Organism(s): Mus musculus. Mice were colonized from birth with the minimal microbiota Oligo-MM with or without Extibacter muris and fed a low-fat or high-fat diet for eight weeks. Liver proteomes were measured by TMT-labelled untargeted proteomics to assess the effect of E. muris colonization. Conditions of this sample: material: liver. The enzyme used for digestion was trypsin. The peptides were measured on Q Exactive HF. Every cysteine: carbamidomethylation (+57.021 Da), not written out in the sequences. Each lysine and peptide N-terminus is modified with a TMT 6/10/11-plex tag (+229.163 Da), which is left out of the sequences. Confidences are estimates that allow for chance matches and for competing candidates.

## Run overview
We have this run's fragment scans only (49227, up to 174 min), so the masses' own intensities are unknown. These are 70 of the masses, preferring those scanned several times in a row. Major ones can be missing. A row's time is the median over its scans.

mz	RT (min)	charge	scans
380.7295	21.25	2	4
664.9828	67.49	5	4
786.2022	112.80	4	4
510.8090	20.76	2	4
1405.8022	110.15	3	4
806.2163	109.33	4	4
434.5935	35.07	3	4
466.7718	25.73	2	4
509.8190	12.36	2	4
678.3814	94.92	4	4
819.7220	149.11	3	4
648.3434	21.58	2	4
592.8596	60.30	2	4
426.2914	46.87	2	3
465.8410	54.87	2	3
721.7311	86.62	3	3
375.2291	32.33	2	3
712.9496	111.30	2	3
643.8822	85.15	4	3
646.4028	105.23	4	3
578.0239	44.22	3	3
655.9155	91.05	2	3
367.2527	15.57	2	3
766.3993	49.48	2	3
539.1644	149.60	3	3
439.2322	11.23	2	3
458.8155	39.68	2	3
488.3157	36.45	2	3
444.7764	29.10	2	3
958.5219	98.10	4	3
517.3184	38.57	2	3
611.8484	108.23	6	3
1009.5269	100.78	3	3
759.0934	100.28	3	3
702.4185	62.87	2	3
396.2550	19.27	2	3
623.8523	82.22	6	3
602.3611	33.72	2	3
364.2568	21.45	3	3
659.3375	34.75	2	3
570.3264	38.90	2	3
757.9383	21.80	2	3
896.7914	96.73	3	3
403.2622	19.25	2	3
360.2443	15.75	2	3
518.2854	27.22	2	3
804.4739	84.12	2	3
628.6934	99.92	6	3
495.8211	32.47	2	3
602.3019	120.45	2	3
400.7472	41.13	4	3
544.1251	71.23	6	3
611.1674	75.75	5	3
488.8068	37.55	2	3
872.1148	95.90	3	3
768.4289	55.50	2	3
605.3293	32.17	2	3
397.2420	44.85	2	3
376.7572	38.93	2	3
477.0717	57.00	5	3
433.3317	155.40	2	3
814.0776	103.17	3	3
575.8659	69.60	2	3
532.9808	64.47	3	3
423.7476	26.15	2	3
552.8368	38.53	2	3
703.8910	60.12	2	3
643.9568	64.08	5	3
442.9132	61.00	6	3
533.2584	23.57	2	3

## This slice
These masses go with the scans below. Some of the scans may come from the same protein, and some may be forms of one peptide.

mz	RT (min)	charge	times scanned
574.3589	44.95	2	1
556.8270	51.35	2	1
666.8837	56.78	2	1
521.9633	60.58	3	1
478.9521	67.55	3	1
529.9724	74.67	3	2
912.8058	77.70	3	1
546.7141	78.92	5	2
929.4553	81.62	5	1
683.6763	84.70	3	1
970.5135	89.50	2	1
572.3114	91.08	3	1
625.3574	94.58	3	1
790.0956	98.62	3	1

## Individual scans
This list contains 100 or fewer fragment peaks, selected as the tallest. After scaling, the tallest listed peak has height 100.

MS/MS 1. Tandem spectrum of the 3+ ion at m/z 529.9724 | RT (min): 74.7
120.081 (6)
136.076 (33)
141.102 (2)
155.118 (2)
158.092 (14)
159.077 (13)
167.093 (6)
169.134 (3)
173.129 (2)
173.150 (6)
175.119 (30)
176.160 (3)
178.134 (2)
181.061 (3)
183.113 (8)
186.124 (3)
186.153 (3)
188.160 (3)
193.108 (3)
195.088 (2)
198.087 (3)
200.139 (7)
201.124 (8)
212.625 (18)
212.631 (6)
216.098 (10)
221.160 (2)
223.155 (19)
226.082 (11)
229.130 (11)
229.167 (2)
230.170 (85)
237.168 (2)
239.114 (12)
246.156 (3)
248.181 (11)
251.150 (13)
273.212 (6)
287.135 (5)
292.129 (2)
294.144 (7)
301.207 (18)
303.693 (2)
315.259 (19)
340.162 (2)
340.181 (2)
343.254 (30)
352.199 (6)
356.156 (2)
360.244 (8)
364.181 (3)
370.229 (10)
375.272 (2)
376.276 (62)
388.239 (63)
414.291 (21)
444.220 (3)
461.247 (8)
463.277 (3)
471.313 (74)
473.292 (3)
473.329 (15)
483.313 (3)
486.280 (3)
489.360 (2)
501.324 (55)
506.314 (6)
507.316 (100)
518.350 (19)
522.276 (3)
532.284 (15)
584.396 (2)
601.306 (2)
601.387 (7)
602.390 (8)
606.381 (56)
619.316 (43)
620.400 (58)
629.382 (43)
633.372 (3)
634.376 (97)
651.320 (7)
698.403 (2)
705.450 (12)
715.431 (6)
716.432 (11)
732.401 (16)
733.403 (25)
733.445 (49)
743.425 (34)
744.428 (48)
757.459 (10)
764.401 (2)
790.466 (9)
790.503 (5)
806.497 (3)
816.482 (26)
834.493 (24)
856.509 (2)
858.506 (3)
Interpretation: ASLQNLLSASQAR
Probability: 0.99
Matched peaks: 158.092: y1-NH3, 175.119: y1, 229.130: y2-NH3, 230.170: tag ion, 246.156: y2, 273.212: a1, 287.135: ASQ internal, 301.207: b1, 360.244: a2, 370.229: b2-H2O, 388.239: b2, 444.220: y4-NH3, 461.247: y4, 473.329: a3, 483.313: b3-H2O, 501.324: b3, 532.284: y5, 601.306: y6-H2O, 601.387: a4, 619.316: y6, 629.382: b4, 715.431: a5, 732.401: y7, 743.425: b5, 856.509: b6

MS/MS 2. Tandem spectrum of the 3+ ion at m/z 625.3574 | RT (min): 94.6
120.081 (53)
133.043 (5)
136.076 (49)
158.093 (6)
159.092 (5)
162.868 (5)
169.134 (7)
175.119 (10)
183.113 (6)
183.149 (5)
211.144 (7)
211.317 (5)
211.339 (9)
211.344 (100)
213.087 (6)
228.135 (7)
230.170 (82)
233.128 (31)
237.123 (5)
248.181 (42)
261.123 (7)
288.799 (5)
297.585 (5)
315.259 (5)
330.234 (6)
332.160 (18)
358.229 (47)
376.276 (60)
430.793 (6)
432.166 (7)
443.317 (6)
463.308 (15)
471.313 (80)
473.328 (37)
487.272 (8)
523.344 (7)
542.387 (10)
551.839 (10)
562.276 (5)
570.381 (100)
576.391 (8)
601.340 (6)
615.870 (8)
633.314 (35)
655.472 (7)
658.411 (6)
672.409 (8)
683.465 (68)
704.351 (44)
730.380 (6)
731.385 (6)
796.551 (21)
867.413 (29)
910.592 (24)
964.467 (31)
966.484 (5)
Interpretation: QLVLLNPYAALCNR
Probability: 0.99
Matched peaks: 133.043: imm C(cam), 136.076: imm Y, 158.093: y1-NH3, 175.119: y1, 228.135: LN internal, 230.170: tag ion, 233.128: PY-CO internal, 261.123: PY internal, 330.234: a1, 332.160: PYA internal, 358.229: b1, 432.166: y3-NH3, 443.317: a2, 471.313: b2, 542.387: a3, 562.276: y4, 570.381: b3, 633.314: y5, 655.472: a4, 683.465: b4, 704.351: y6, 796.551: b5, 867.413: y7, 910.592: b6, 964.467: y8

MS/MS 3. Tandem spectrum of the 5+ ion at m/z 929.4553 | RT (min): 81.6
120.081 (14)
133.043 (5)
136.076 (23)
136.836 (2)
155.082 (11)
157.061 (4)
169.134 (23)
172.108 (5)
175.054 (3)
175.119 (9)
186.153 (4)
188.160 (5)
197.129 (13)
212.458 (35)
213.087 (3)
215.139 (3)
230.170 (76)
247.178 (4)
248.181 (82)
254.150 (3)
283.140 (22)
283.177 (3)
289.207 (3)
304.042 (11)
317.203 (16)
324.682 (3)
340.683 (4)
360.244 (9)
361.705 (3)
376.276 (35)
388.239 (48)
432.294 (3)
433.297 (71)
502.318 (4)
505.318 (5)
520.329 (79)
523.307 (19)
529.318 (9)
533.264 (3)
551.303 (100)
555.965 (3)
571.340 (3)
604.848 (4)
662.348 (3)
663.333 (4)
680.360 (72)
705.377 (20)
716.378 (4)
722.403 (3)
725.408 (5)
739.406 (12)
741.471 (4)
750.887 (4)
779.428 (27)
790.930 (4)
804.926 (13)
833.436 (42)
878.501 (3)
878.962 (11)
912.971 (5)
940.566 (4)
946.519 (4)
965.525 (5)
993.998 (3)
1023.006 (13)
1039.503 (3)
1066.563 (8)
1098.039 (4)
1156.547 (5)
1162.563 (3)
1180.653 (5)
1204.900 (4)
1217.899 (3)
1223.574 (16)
Interpretation: no peptide assigned

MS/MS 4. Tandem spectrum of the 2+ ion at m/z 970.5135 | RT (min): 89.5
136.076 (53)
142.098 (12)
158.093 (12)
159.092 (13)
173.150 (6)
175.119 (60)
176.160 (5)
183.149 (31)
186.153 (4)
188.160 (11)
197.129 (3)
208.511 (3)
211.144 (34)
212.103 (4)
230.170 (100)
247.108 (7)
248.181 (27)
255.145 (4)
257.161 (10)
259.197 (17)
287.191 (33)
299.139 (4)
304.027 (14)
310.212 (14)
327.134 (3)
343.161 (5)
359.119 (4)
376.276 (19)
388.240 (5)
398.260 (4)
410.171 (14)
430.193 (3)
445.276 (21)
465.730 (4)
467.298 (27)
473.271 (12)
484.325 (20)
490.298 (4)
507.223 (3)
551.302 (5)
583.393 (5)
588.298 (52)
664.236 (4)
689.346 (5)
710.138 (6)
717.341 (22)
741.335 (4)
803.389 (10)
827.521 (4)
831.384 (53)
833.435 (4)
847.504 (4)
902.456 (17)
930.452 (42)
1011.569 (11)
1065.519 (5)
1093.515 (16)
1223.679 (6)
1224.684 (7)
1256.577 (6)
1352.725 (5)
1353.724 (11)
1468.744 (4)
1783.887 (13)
Interpretation: GWDENVYYTVPLVR
Probability: 0.99
Matched peaks: 136.076: imm Y, 158.093: y1-NH3, 159.092: imm W, 175.119: y1, 183.149: PL-CO internal, 197.129: VP internal, 211.144: PL internal, 230.170: tag ion, 257.161: y2-NH3, 259.197: a1, 287.191: b1, 299.139: YY-CO internal, 310.212: VPL internal, 327.134: YY internal, 343.161: ENV internal, 359.119: DEN internal, 445.276: a2, 467.298: y4-NH3, 473.271: b2, 484.325: y4, 583.393: y5, 588.298: b3, 689.346: a4, 717.341: b4, 803.389: a5, 831.384: b5, 847.504: y7, 902.456: a6, 930.452: b6, 1065.519: a7, 1093.515: b7, 1223.679: y10, 1224.684: y10 M+1, 1256.577: b8, 1352.725: y11

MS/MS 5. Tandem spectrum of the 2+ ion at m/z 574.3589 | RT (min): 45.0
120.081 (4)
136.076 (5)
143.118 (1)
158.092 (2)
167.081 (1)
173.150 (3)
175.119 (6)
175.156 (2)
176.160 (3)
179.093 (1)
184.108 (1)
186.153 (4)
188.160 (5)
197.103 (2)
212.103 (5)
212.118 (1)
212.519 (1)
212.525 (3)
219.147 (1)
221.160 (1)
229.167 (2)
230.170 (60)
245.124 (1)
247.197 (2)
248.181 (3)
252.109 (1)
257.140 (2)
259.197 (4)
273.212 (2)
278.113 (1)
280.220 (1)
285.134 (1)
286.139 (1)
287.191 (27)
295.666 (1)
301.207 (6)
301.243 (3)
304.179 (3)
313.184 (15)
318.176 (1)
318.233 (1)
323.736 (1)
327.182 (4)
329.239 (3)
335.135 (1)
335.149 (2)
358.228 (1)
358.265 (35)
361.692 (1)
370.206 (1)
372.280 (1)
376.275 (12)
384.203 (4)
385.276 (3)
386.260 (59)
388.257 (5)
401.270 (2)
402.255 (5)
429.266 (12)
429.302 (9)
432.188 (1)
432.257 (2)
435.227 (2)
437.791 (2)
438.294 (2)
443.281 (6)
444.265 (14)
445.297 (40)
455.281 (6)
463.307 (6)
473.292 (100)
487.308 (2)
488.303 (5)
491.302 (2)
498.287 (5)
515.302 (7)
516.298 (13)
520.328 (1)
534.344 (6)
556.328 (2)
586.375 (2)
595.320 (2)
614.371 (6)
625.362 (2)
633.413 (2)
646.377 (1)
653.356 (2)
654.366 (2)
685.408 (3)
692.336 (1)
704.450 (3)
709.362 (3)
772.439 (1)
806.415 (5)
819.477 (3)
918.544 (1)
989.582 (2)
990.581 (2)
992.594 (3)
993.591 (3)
Interpretation: VDAVASK
Probability: 0.99
Matched peaks: 230.170: tag ion, 301.243: a1, 329.239: b1, 358.265: y1-H2O, 376.275: y1, 444.265: b2, 445.297: y2-H2O, 463.307: y2, 487.308: a3, 515.302: b3, 534.344: y3, 586.375: a4, 614.371: b4, 633.413: y4, 685.408: b5, 704.450: y5, 772.439: b6, 819.477: y6

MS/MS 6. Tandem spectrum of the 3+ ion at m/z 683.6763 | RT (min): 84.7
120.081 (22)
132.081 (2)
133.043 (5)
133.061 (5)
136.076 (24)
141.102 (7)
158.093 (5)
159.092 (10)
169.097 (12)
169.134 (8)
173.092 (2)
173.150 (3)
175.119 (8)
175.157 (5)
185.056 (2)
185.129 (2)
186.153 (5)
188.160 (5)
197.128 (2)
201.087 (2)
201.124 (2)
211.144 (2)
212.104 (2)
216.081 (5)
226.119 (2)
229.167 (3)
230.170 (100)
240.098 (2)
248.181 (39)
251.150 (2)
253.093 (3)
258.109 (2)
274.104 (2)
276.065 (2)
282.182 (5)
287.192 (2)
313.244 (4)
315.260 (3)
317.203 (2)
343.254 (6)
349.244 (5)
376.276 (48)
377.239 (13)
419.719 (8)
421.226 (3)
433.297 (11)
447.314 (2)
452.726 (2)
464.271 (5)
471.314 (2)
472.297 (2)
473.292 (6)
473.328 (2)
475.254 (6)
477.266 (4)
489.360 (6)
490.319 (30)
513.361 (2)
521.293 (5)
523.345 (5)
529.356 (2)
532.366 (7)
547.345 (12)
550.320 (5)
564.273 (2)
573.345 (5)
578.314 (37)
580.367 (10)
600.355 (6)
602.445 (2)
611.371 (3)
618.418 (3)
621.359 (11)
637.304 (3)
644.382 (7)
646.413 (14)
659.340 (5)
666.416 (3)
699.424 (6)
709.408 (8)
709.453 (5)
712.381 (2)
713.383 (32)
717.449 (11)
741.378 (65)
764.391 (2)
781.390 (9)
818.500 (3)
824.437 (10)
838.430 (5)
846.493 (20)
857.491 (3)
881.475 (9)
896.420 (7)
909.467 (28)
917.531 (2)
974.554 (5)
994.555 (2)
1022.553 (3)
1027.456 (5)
Interpretation: FSGGYPALMDCMNK
Probability: 0.90
Matched peaks: 120.081: imm F, 133.043: imm C(cam), 136.076: imm Y, 230.170: tag ion, 282.182: PAL internal, 349.244: a1, 376.276: y1, 377.239: b1, 464.271: b2, 473.292: y2-NH3, 490.319: y2, 521.293: b3, 550.320: a4, 578.314: b4, 621.359: y3, 713.383: a5, 741.378: b5, 781.390: y4, 838.430: b6, 881.475: a7, 896.420: y5, 909.467: b7, 994.555: a8, 1022.553: b8, 1027.456: y6

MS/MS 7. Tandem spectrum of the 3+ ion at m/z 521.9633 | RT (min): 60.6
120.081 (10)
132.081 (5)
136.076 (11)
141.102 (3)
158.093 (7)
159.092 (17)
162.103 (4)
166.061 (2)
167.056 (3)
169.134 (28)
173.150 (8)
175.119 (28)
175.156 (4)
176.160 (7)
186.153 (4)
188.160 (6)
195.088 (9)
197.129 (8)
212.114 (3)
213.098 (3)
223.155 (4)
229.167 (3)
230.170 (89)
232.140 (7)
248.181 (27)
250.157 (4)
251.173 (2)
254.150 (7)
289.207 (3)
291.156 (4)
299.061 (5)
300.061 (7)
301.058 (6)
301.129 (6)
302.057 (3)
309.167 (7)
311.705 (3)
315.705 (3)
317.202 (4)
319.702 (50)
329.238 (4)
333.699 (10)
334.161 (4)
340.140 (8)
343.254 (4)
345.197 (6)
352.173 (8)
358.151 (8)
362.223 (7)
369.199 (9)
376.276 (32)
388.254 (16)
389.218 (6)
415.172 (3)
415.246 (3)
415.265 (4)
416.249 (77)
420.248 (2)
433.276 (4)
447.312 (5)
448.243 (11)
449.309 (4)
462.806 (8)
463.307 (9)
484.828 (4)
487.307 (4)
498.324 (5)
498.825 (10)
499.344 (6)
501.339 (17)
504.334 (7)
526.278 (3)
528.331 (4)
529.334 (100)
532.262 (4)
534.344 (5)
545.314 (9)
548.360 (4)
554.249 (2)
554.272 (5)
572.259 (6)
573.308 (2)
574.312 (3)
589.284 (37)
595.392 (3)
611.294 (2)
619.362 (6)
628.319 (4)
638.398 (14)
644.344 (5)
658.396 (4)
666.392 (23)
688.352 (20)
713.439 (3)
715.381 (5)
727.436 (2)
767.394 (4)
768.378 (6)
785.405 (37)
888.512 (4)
Interpretation: WLHLPVGYHGR
Probability: 0.99
Matched peaks: 136.076: imm Y, 158.093: y1-NH3, 159.092: imm W, 169.134: PV-CO internal, 175.119: y1, 195.088: HG internal, 197.129: PV internal, 230.170: tag ion, 232.140: y2, 254.150: PVG internal, 301.129: YH internal, 333.699: b3++, 352.173: y3-NH3, 358.151: GYH internal, 369.199: y3, 388.254: a1, 415.172: GYHG internal, 416.249: b1, 501.339: a2, 529.334: b2, 532.262: y4, 554.272: PVGYH internal, 572.259: y5-NH3, 589.284: y5, 611.294: PVGYHG internal, 638.398: a3, 666.392: b3, 688.352: y6, 768.378: y7-NH3, 785.405: y7

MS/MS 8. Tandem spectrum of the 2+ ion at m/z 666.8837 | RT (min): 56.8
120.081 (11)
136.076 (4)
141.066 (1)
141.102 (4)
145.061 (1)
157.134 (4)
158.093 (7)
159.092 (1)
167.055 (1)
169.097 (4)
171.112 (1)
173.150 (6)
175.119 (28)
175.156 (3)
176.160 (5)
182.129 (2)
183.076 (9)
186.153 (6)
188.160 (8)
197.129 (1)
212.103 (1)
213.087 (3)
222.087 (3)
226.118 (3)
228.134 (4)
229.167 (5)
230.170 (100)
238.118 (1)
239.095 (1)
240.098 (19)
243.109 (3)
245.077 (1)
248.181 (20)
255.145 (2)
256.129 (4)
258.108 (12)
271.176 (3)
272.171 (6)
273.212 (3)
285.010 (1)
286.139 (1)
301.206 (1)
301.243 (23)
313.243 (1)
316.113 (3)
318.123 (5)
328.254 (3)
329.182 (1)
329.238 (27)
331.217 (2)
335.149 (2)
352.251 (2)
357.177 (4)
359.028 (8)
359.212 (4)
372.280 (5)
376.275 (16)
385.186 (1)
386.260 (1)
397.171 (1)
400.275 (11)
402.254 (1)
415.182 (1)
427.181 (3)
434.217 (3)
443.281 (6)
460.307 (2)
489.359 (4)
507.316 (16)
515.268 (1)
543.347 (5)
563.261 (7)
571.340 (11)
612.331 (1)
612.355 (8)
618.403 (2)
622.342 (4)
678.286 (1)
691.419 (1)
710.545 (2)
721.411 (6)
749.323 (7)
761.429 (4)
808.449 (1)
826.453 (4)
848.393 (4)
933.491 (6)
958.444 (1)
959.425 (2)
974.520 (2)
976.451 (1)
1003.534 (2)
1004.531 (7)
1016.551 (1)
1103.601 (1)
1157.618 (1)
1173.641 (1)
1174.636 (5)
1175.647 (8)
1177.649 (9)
Interpretation: VAPDVDMK
Probability: 0.99
Matched peaks: 230.170: tag ion, 301.243: a1, 329.238: b1, 372.280: a2, 376.275: y1, 400.275: b2, 427.181: PDVD internal, 507.316: y2, 612.355: b4, 622.342: y3, 721.411: y4, 826.453: b6, 933.491: y6, 1004.531: y7

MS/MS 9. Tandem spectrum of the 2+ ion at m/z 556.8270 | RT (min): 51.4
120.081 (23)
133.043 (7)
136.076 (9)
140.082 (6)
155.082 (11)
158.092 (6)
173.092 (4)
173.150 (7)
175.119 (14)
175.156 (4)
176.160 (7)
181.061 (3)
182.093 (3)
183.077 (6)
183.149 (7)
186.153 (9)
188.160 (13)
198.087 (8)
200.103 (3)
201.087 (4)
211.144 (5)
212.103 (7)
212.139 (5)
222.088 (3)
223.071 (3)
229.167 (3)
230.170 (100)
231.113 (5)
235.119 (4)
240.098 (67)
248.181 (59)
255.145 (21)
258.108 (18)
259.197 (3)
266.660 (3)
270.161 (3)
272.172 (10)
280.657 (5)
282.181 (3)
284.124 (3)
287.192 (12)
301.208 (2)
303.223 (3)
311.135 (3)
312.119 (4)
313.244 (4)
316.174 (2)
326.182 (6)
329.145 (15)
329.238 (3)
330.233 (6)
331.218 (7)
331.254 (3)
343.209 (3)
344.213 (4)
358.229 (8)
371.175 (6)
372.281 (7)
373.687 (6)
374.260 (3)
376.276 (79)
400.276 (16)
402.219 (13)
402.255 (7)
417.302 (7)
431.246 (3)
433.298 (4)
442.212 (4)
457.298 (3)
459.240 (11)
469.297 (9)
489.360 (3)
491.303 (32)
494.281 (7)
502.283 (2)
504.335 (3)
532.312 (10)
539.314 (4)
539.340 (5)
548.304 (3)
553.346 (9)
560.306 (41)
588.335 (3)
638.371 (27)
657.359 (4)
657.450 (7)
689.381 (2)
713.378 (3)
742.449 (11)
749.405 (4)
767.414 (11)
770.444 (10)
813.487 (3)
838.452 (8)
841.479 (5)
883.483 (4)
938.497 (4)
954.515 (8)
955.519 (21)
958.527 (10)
Interpretation: GLCPLAPR
Probability: 0.99
Matched peaks: 133.043: imm C(cam), 158.092: y1-NH3, 175.119: y1, 230.170: tag ion, 255.145: y2-NH3, 259.197: a1, 272.172: y2, 287.192: b1, 326.182: y3-NH3, 343.209: y3, 372.281: a2, 400.276: b2, 532.312: a3, 553.346: y5, 560.306: b3, 657.359: b4, 713.378: y6, 742.449: a5, 770.444: b5, 813.487: a6, 841.479: b6

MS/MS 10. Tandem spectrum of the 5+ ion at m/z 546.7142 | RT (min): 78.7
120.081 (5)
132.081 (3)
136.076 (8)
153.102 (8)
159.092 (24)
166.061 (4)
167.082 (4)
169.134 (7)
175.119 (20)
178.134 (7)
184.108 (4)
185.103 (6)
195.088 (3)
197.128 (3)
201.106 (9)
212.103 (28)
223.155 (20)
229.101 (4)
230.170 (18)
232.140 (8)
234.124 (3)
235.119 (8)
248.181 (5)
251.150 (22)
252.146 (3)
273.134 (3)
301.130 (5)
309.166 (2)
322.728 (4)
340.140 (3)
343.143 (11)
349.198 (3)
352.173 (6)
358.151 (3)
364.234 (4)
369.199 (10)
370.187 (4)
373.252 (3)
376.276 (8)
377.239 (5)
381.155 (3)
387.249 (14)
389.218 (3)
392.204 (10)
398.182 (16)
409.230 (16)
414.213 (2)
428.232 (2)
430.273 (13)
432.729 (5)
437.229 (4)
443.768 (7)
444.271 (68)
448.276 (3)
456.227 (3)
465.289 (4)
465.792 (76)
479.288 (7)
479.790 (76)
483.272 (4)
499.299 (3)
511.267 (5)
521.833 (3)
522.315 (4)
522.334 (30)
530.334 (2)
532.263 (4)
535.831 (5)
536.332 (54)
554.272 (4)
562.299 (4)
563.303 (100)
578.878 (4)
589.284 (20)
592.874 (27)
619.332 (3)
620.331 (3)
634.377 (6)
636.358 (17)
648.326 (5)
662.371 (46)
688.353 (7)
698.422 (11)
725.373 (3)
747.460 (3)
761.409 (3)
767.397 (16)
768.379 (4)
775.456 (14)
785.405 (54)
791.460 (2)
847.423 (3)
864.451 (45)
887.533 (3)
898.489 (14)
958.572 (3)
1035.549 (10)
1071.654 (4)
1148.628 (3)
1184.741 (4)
Relative to scan 7, the neutral mass is about 1165.67 Da heavier. The peaks in common include that scan's y1, y2, y3, y4, y5, y6 and y7.
Interpretation: GKENALLPNWLHLPVGYHGR
Probability: 0.99
Matched peaks: 136.076: imm Y, 159.092: imm W, 175.119: y1, 185.103: y3++, 230.170: tag ion, 232.140: y2, 322.728: b2++, 352.173: y3-NH3, 358.151: GYH internal, 364.234: LHL internal, 369.199: y3, 387.249: b3++, 398.182: PNW internal, 414.213: NWL internal, 437.229: WLH internal, 444.271: b4++, 479.790: b5++, 511.267: LPNW internal, 532.263: y4, 536.332: b6++, 554.272: PVGYH internal, 589.284: y5, 592.874: b7++, 648.326: PNWLH internal, 688.353: y6, 698.422: b9++, 761.409: PNWLHL internal, 768.379: y7-NH3, 785.405: y7, 791.460: b10++, 887.533: b4, 898.489: y8, 958.572: b5, 1035.549: y9, 1071.654: b6, 1148.628: y10, 1184.741: b7

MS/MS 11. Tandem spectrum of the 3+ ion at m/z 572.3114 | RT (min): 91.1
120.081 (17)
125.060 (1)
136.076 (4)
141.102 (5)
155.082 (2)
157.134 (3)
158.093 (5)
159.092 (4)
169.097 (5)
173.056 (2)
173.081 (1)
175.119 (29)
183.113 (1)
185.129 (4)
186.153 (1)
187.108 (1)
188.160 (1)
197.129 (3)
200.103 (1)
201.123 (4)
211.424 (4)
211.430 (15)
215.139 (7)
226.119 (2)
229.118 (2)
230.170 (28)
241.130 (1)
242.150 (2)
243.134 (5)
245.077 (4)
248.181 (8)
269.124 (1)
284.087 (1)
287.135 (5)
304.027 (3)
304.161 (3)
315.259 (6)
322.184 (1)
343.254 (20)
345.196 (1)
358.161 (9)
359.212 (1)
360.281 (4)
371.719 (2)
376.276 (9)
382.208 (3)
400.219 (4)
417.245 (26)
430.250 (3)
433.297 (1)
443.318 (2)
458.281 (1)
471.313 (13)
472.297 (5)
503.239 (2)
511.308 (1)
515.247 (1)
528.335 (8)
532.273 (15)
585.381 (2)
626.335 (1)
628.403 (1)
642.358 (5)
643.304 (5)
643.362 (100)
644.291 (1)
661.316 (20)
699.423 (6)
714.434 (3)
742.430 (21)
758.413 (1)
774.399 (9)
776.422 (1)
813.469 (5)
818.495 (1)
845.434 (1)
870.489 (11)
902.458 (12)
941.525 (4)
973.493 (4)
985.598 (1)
Interpretation: LQGDVAGALEDLER
Probability: 0.99
Matched peaks: 157.134: AL-CO internal, 158.093: y1-NH3, 173.056: GD internal, 175.119: y1, 185.129: AL internal, 200.103: AGA internal, 201.123: DL-CO internal, 215.139: LE-CO internal, 229.118: DL internal, 230.170: tag ion, 242.150: GAL internal, 243.134: LE internal, 245.077: ED internal, 287.135: y2-NH3, 304.161: y2, 315.259: a1, 343.254: b1, 358.161: LED internal, 400.219: y3-NH3, 417.245: y3, 443.318: a2, 471.313: b2, 511.308: b3-NH3, 515.247: y4-NH3, 528.335: b3, 532.273: y4, 626.335: b4-NH3, 643.304: y5-H2O, 643.362: b4, 644.291: y5-NH3, 661.316: y5, 714.434: a5, 742.430: b5, 774.399: y6, 813.469: b6, 845.434: y7, 870.489: b7, 902.458: y8, 941.525: b8, 973.493: y9

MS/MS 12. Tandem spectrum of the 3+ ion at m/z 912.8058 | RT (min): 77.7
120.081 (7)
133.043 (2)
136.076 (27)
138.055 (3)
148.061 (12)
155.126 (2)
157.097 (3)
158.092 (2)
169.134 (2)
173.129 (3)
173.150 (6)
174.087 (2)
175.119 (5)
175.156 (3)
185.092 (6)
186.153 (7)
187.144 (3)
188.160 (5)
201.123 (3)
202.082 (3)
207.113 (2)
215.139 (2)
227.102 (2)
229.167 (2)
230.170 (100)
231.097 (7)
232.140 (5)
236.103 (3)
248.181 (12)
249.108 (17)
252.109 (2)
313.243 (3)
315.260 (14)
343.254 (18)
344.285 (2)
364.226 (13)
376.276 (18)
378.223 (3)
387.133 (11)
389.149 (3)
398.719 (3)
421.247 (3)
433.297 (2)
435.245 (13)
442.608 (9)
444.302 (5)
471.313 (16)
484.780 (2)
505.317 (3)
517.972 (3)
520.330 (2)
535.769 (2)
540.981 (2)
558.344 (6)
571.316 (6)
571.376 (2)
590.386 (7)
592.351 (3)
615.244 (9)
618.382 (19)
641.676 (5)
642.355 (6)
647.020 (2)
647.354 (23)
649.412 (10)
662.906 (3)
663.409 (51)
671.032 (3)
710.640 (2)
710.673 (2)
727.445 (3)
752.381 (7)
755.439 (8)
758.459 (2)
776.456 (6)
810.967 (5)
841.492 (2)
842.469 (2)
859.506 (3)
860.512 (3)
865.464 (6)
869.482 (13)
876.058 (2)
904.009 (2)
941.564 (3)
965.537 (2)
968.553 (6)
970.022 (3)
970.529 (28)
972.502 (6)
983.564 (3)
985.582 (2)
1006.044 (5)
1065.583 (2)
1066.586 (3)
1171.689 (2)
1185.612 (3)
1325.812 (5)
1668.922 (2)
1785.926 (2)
Interpretation: IQFHNVKPECLDAYNSLTE
Probability: 0.99
Matched peaks: 120.081: imm F, 133.043: imm C(cam), 136.076: imm Y, 148.061: y1, 173.129: SL-CO internal, 174.087: NS-CO internal, 187.144: LT-CO internal, 201.123: SL internal, 202.082: NS internal, 215.139: LT internal, 227.102: PE internal, 230.170: tag ion, 231.097: y2-H2O, 249.108: y2, 252.109: HN internal, 315.260: a1, 343.254: b1, 378.223: b4++, 387.133: PEC internal, 389.149: CLD internal, 435.245: b5++, 471.313: b2, 484.780: b6++, 571.376: NVK internal, 590.386: a3, 615.244: PECLD internal, 618.382: b3, 663.409: b7++, 727.445: a4, 755.439: b4, 776.456: b9++, 841.492: a5, 869.482: b5, 904.009: b11-H2O++, 968.553: b6, 970.529: b12++, 1006.044: b13++, 1325.812: b7

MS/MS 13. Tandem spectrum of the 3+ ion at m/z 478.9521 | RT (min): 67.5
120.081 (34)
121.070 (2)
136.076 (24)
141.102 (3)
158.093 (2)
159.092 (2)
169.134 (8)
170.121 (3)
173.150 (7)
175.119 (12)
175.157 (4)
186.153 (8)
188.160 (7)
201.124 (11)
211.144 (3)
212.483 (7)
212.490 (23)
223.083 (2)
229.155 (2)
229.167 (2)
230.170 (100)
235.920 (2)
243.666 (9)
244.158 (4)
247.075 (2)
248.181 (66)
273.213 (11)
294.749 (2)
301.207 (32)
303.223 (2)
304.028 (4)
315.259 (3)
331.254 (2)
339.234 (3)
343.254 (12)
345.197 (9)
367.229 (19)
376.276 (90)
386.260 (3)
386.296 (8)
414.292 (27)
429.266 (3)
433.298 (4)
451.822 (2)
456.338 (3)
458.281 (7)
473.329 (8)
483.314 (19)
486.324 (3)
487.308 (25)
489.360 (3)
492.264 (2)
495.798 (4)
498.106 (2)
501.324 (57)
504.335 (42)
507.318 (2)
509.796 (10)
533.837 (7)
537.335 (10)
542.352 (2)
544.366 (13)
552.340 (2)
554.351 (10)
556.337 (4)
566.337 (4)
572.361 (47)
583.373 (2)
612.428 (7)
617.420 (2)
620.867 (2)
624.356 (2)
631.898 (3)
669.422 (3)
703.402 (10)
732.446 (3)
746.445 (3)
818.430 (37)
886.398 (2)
Interpretation: ALSAMDLQK
Probability: 0.99
Matched peaks: 201.124: LS internal, 230.170: tag ion, 244.158: y2-NH3++, 247.075: MD internal, 273.213: a1, 301.207: b1, 376.276: y1, 386.296: a2, 414.292: b2, 473.329: a3, 483.314: b3-H2O, 486.324: y2-H2O, 487.308: y2-NH3, 501.324: b3, 504.335: y2, 544.366: a4, 554.351: b4-H2O, 572.361: b4, 617.420: y3, 703.402: b5, 732.446: y4, 818.430: b6

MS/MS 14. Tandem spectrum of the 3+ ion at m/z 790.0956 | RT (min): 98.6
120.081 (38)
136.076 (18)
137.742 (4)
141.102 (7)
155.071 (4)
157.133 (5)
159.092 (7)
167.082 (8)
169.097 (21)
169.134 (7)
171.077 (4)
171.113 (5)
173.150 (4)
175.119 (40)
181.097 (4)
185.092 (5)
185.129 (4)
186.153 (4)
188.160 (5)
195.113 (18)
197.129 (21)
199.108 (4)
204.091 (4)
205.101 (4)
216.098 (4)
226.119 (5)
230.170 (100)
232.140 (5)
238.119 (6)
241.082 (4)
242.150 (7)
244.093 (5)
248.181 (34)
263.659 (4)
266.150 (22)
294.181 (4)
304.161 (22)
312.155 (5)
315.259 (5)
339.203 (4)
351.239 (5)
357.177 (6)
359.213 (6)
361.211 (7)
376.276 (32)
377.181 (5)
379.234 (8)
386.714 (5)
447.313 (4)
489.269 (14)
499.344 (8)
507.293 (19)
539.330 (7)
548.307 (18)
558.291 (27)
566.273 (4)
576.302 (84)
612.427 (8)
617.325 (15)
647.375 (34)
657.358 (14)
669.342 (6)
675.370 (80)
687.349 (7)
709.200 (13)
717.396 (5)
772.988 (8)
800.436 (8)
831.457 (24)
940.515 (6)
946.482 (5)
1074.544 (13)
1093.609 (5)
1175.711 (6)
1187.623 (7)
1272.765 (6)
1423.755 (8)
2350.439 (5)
Interpretation: MAGSVPPALQLQDLTALEER
Probability: 0.99
Matched peaks: 175.119: y1, 216.098: AGS internal, 230.170: tag ion, 266.150: PPA internal, 294.181: VPP internal, 304.161: y2, 357.177: LQD internal, 361.211: b1, 379.234: PPAL internal, 489.269: b3, 507.293: PPALQ internal, 548.307: a4, 558.291: b4-H2O, 576.302: b4, 617.325: y5, 647.375: a5, 657.358: b5-H2O, 675.370: b5, 831.457: y7, 940.515: b8, 946.482: y8, 1074.544: y9, 1187.623: y10

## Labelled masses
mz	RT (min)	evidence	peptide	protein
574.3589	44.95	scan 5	VDAVASK	Chmp1a
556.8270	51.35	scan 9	GLCPLAPR	Aspdh
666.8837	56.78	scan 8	VAPDVDMK	Acy1
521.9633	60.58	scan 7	WLHLPVGYHGR	Fah
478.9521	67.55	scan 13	ALSAMDLQK	Chmp1a
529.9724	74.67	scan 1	ASLQNLLSASQAR	Fah
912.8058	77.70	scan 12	IQFHNVKPECLDAYNSLTE	Nipsnap1
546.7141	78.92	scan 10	GKENALLPNWLHLPVGYHGR	Fah
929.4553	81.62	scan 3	unknown	-
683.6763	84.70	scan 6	FSGGYPALMDCMNK	Nipsnap1
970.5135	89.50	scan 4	GWDENVYYTVPLVR	Nipsnap1
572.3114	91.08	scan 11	LQGDVAGALEDLER	Ttc36
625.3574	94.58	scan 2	QLVLLNPYAALCNR	Ttc36
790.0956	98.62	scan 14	MAGSVPPALQLQDLTALEER	Aspdh

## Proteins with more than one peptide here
- Scans 1, 7 and 10: 3 peptides of Fumarylacetoacetase (Fah, P35505). These scans cover residues 83-95 and 143-162 of its 419 residues.
- Scans 2 and 11: 2 peptides of Tetratricopeptide repeat protein 36 (Ttc36, Q8VBW8). These scans cover residues 94-107 and 157-170 of its 186 residues.
- Scans 4, 6 and 12: 3 peptides of Protein NipSnap homolog 1 (Nipsnap1, O55125). These scans cover residues 74-92, 128-141 and 255-268 of its 284 residues.
- Scans 5 and 13: 2 peptides of Charged multivesicular body protein 1a (Chmp1a, Q921W0). These scans cover residues 69-75 and 99-107 of its 196 residues.
- Scans 9 and 14: 2 peptides of Aspartate dehydrogenase domain-containing protein (Aspdh, Q9DCQ2). These scans cover residues 51-70 and 186-193 of its 287 residues.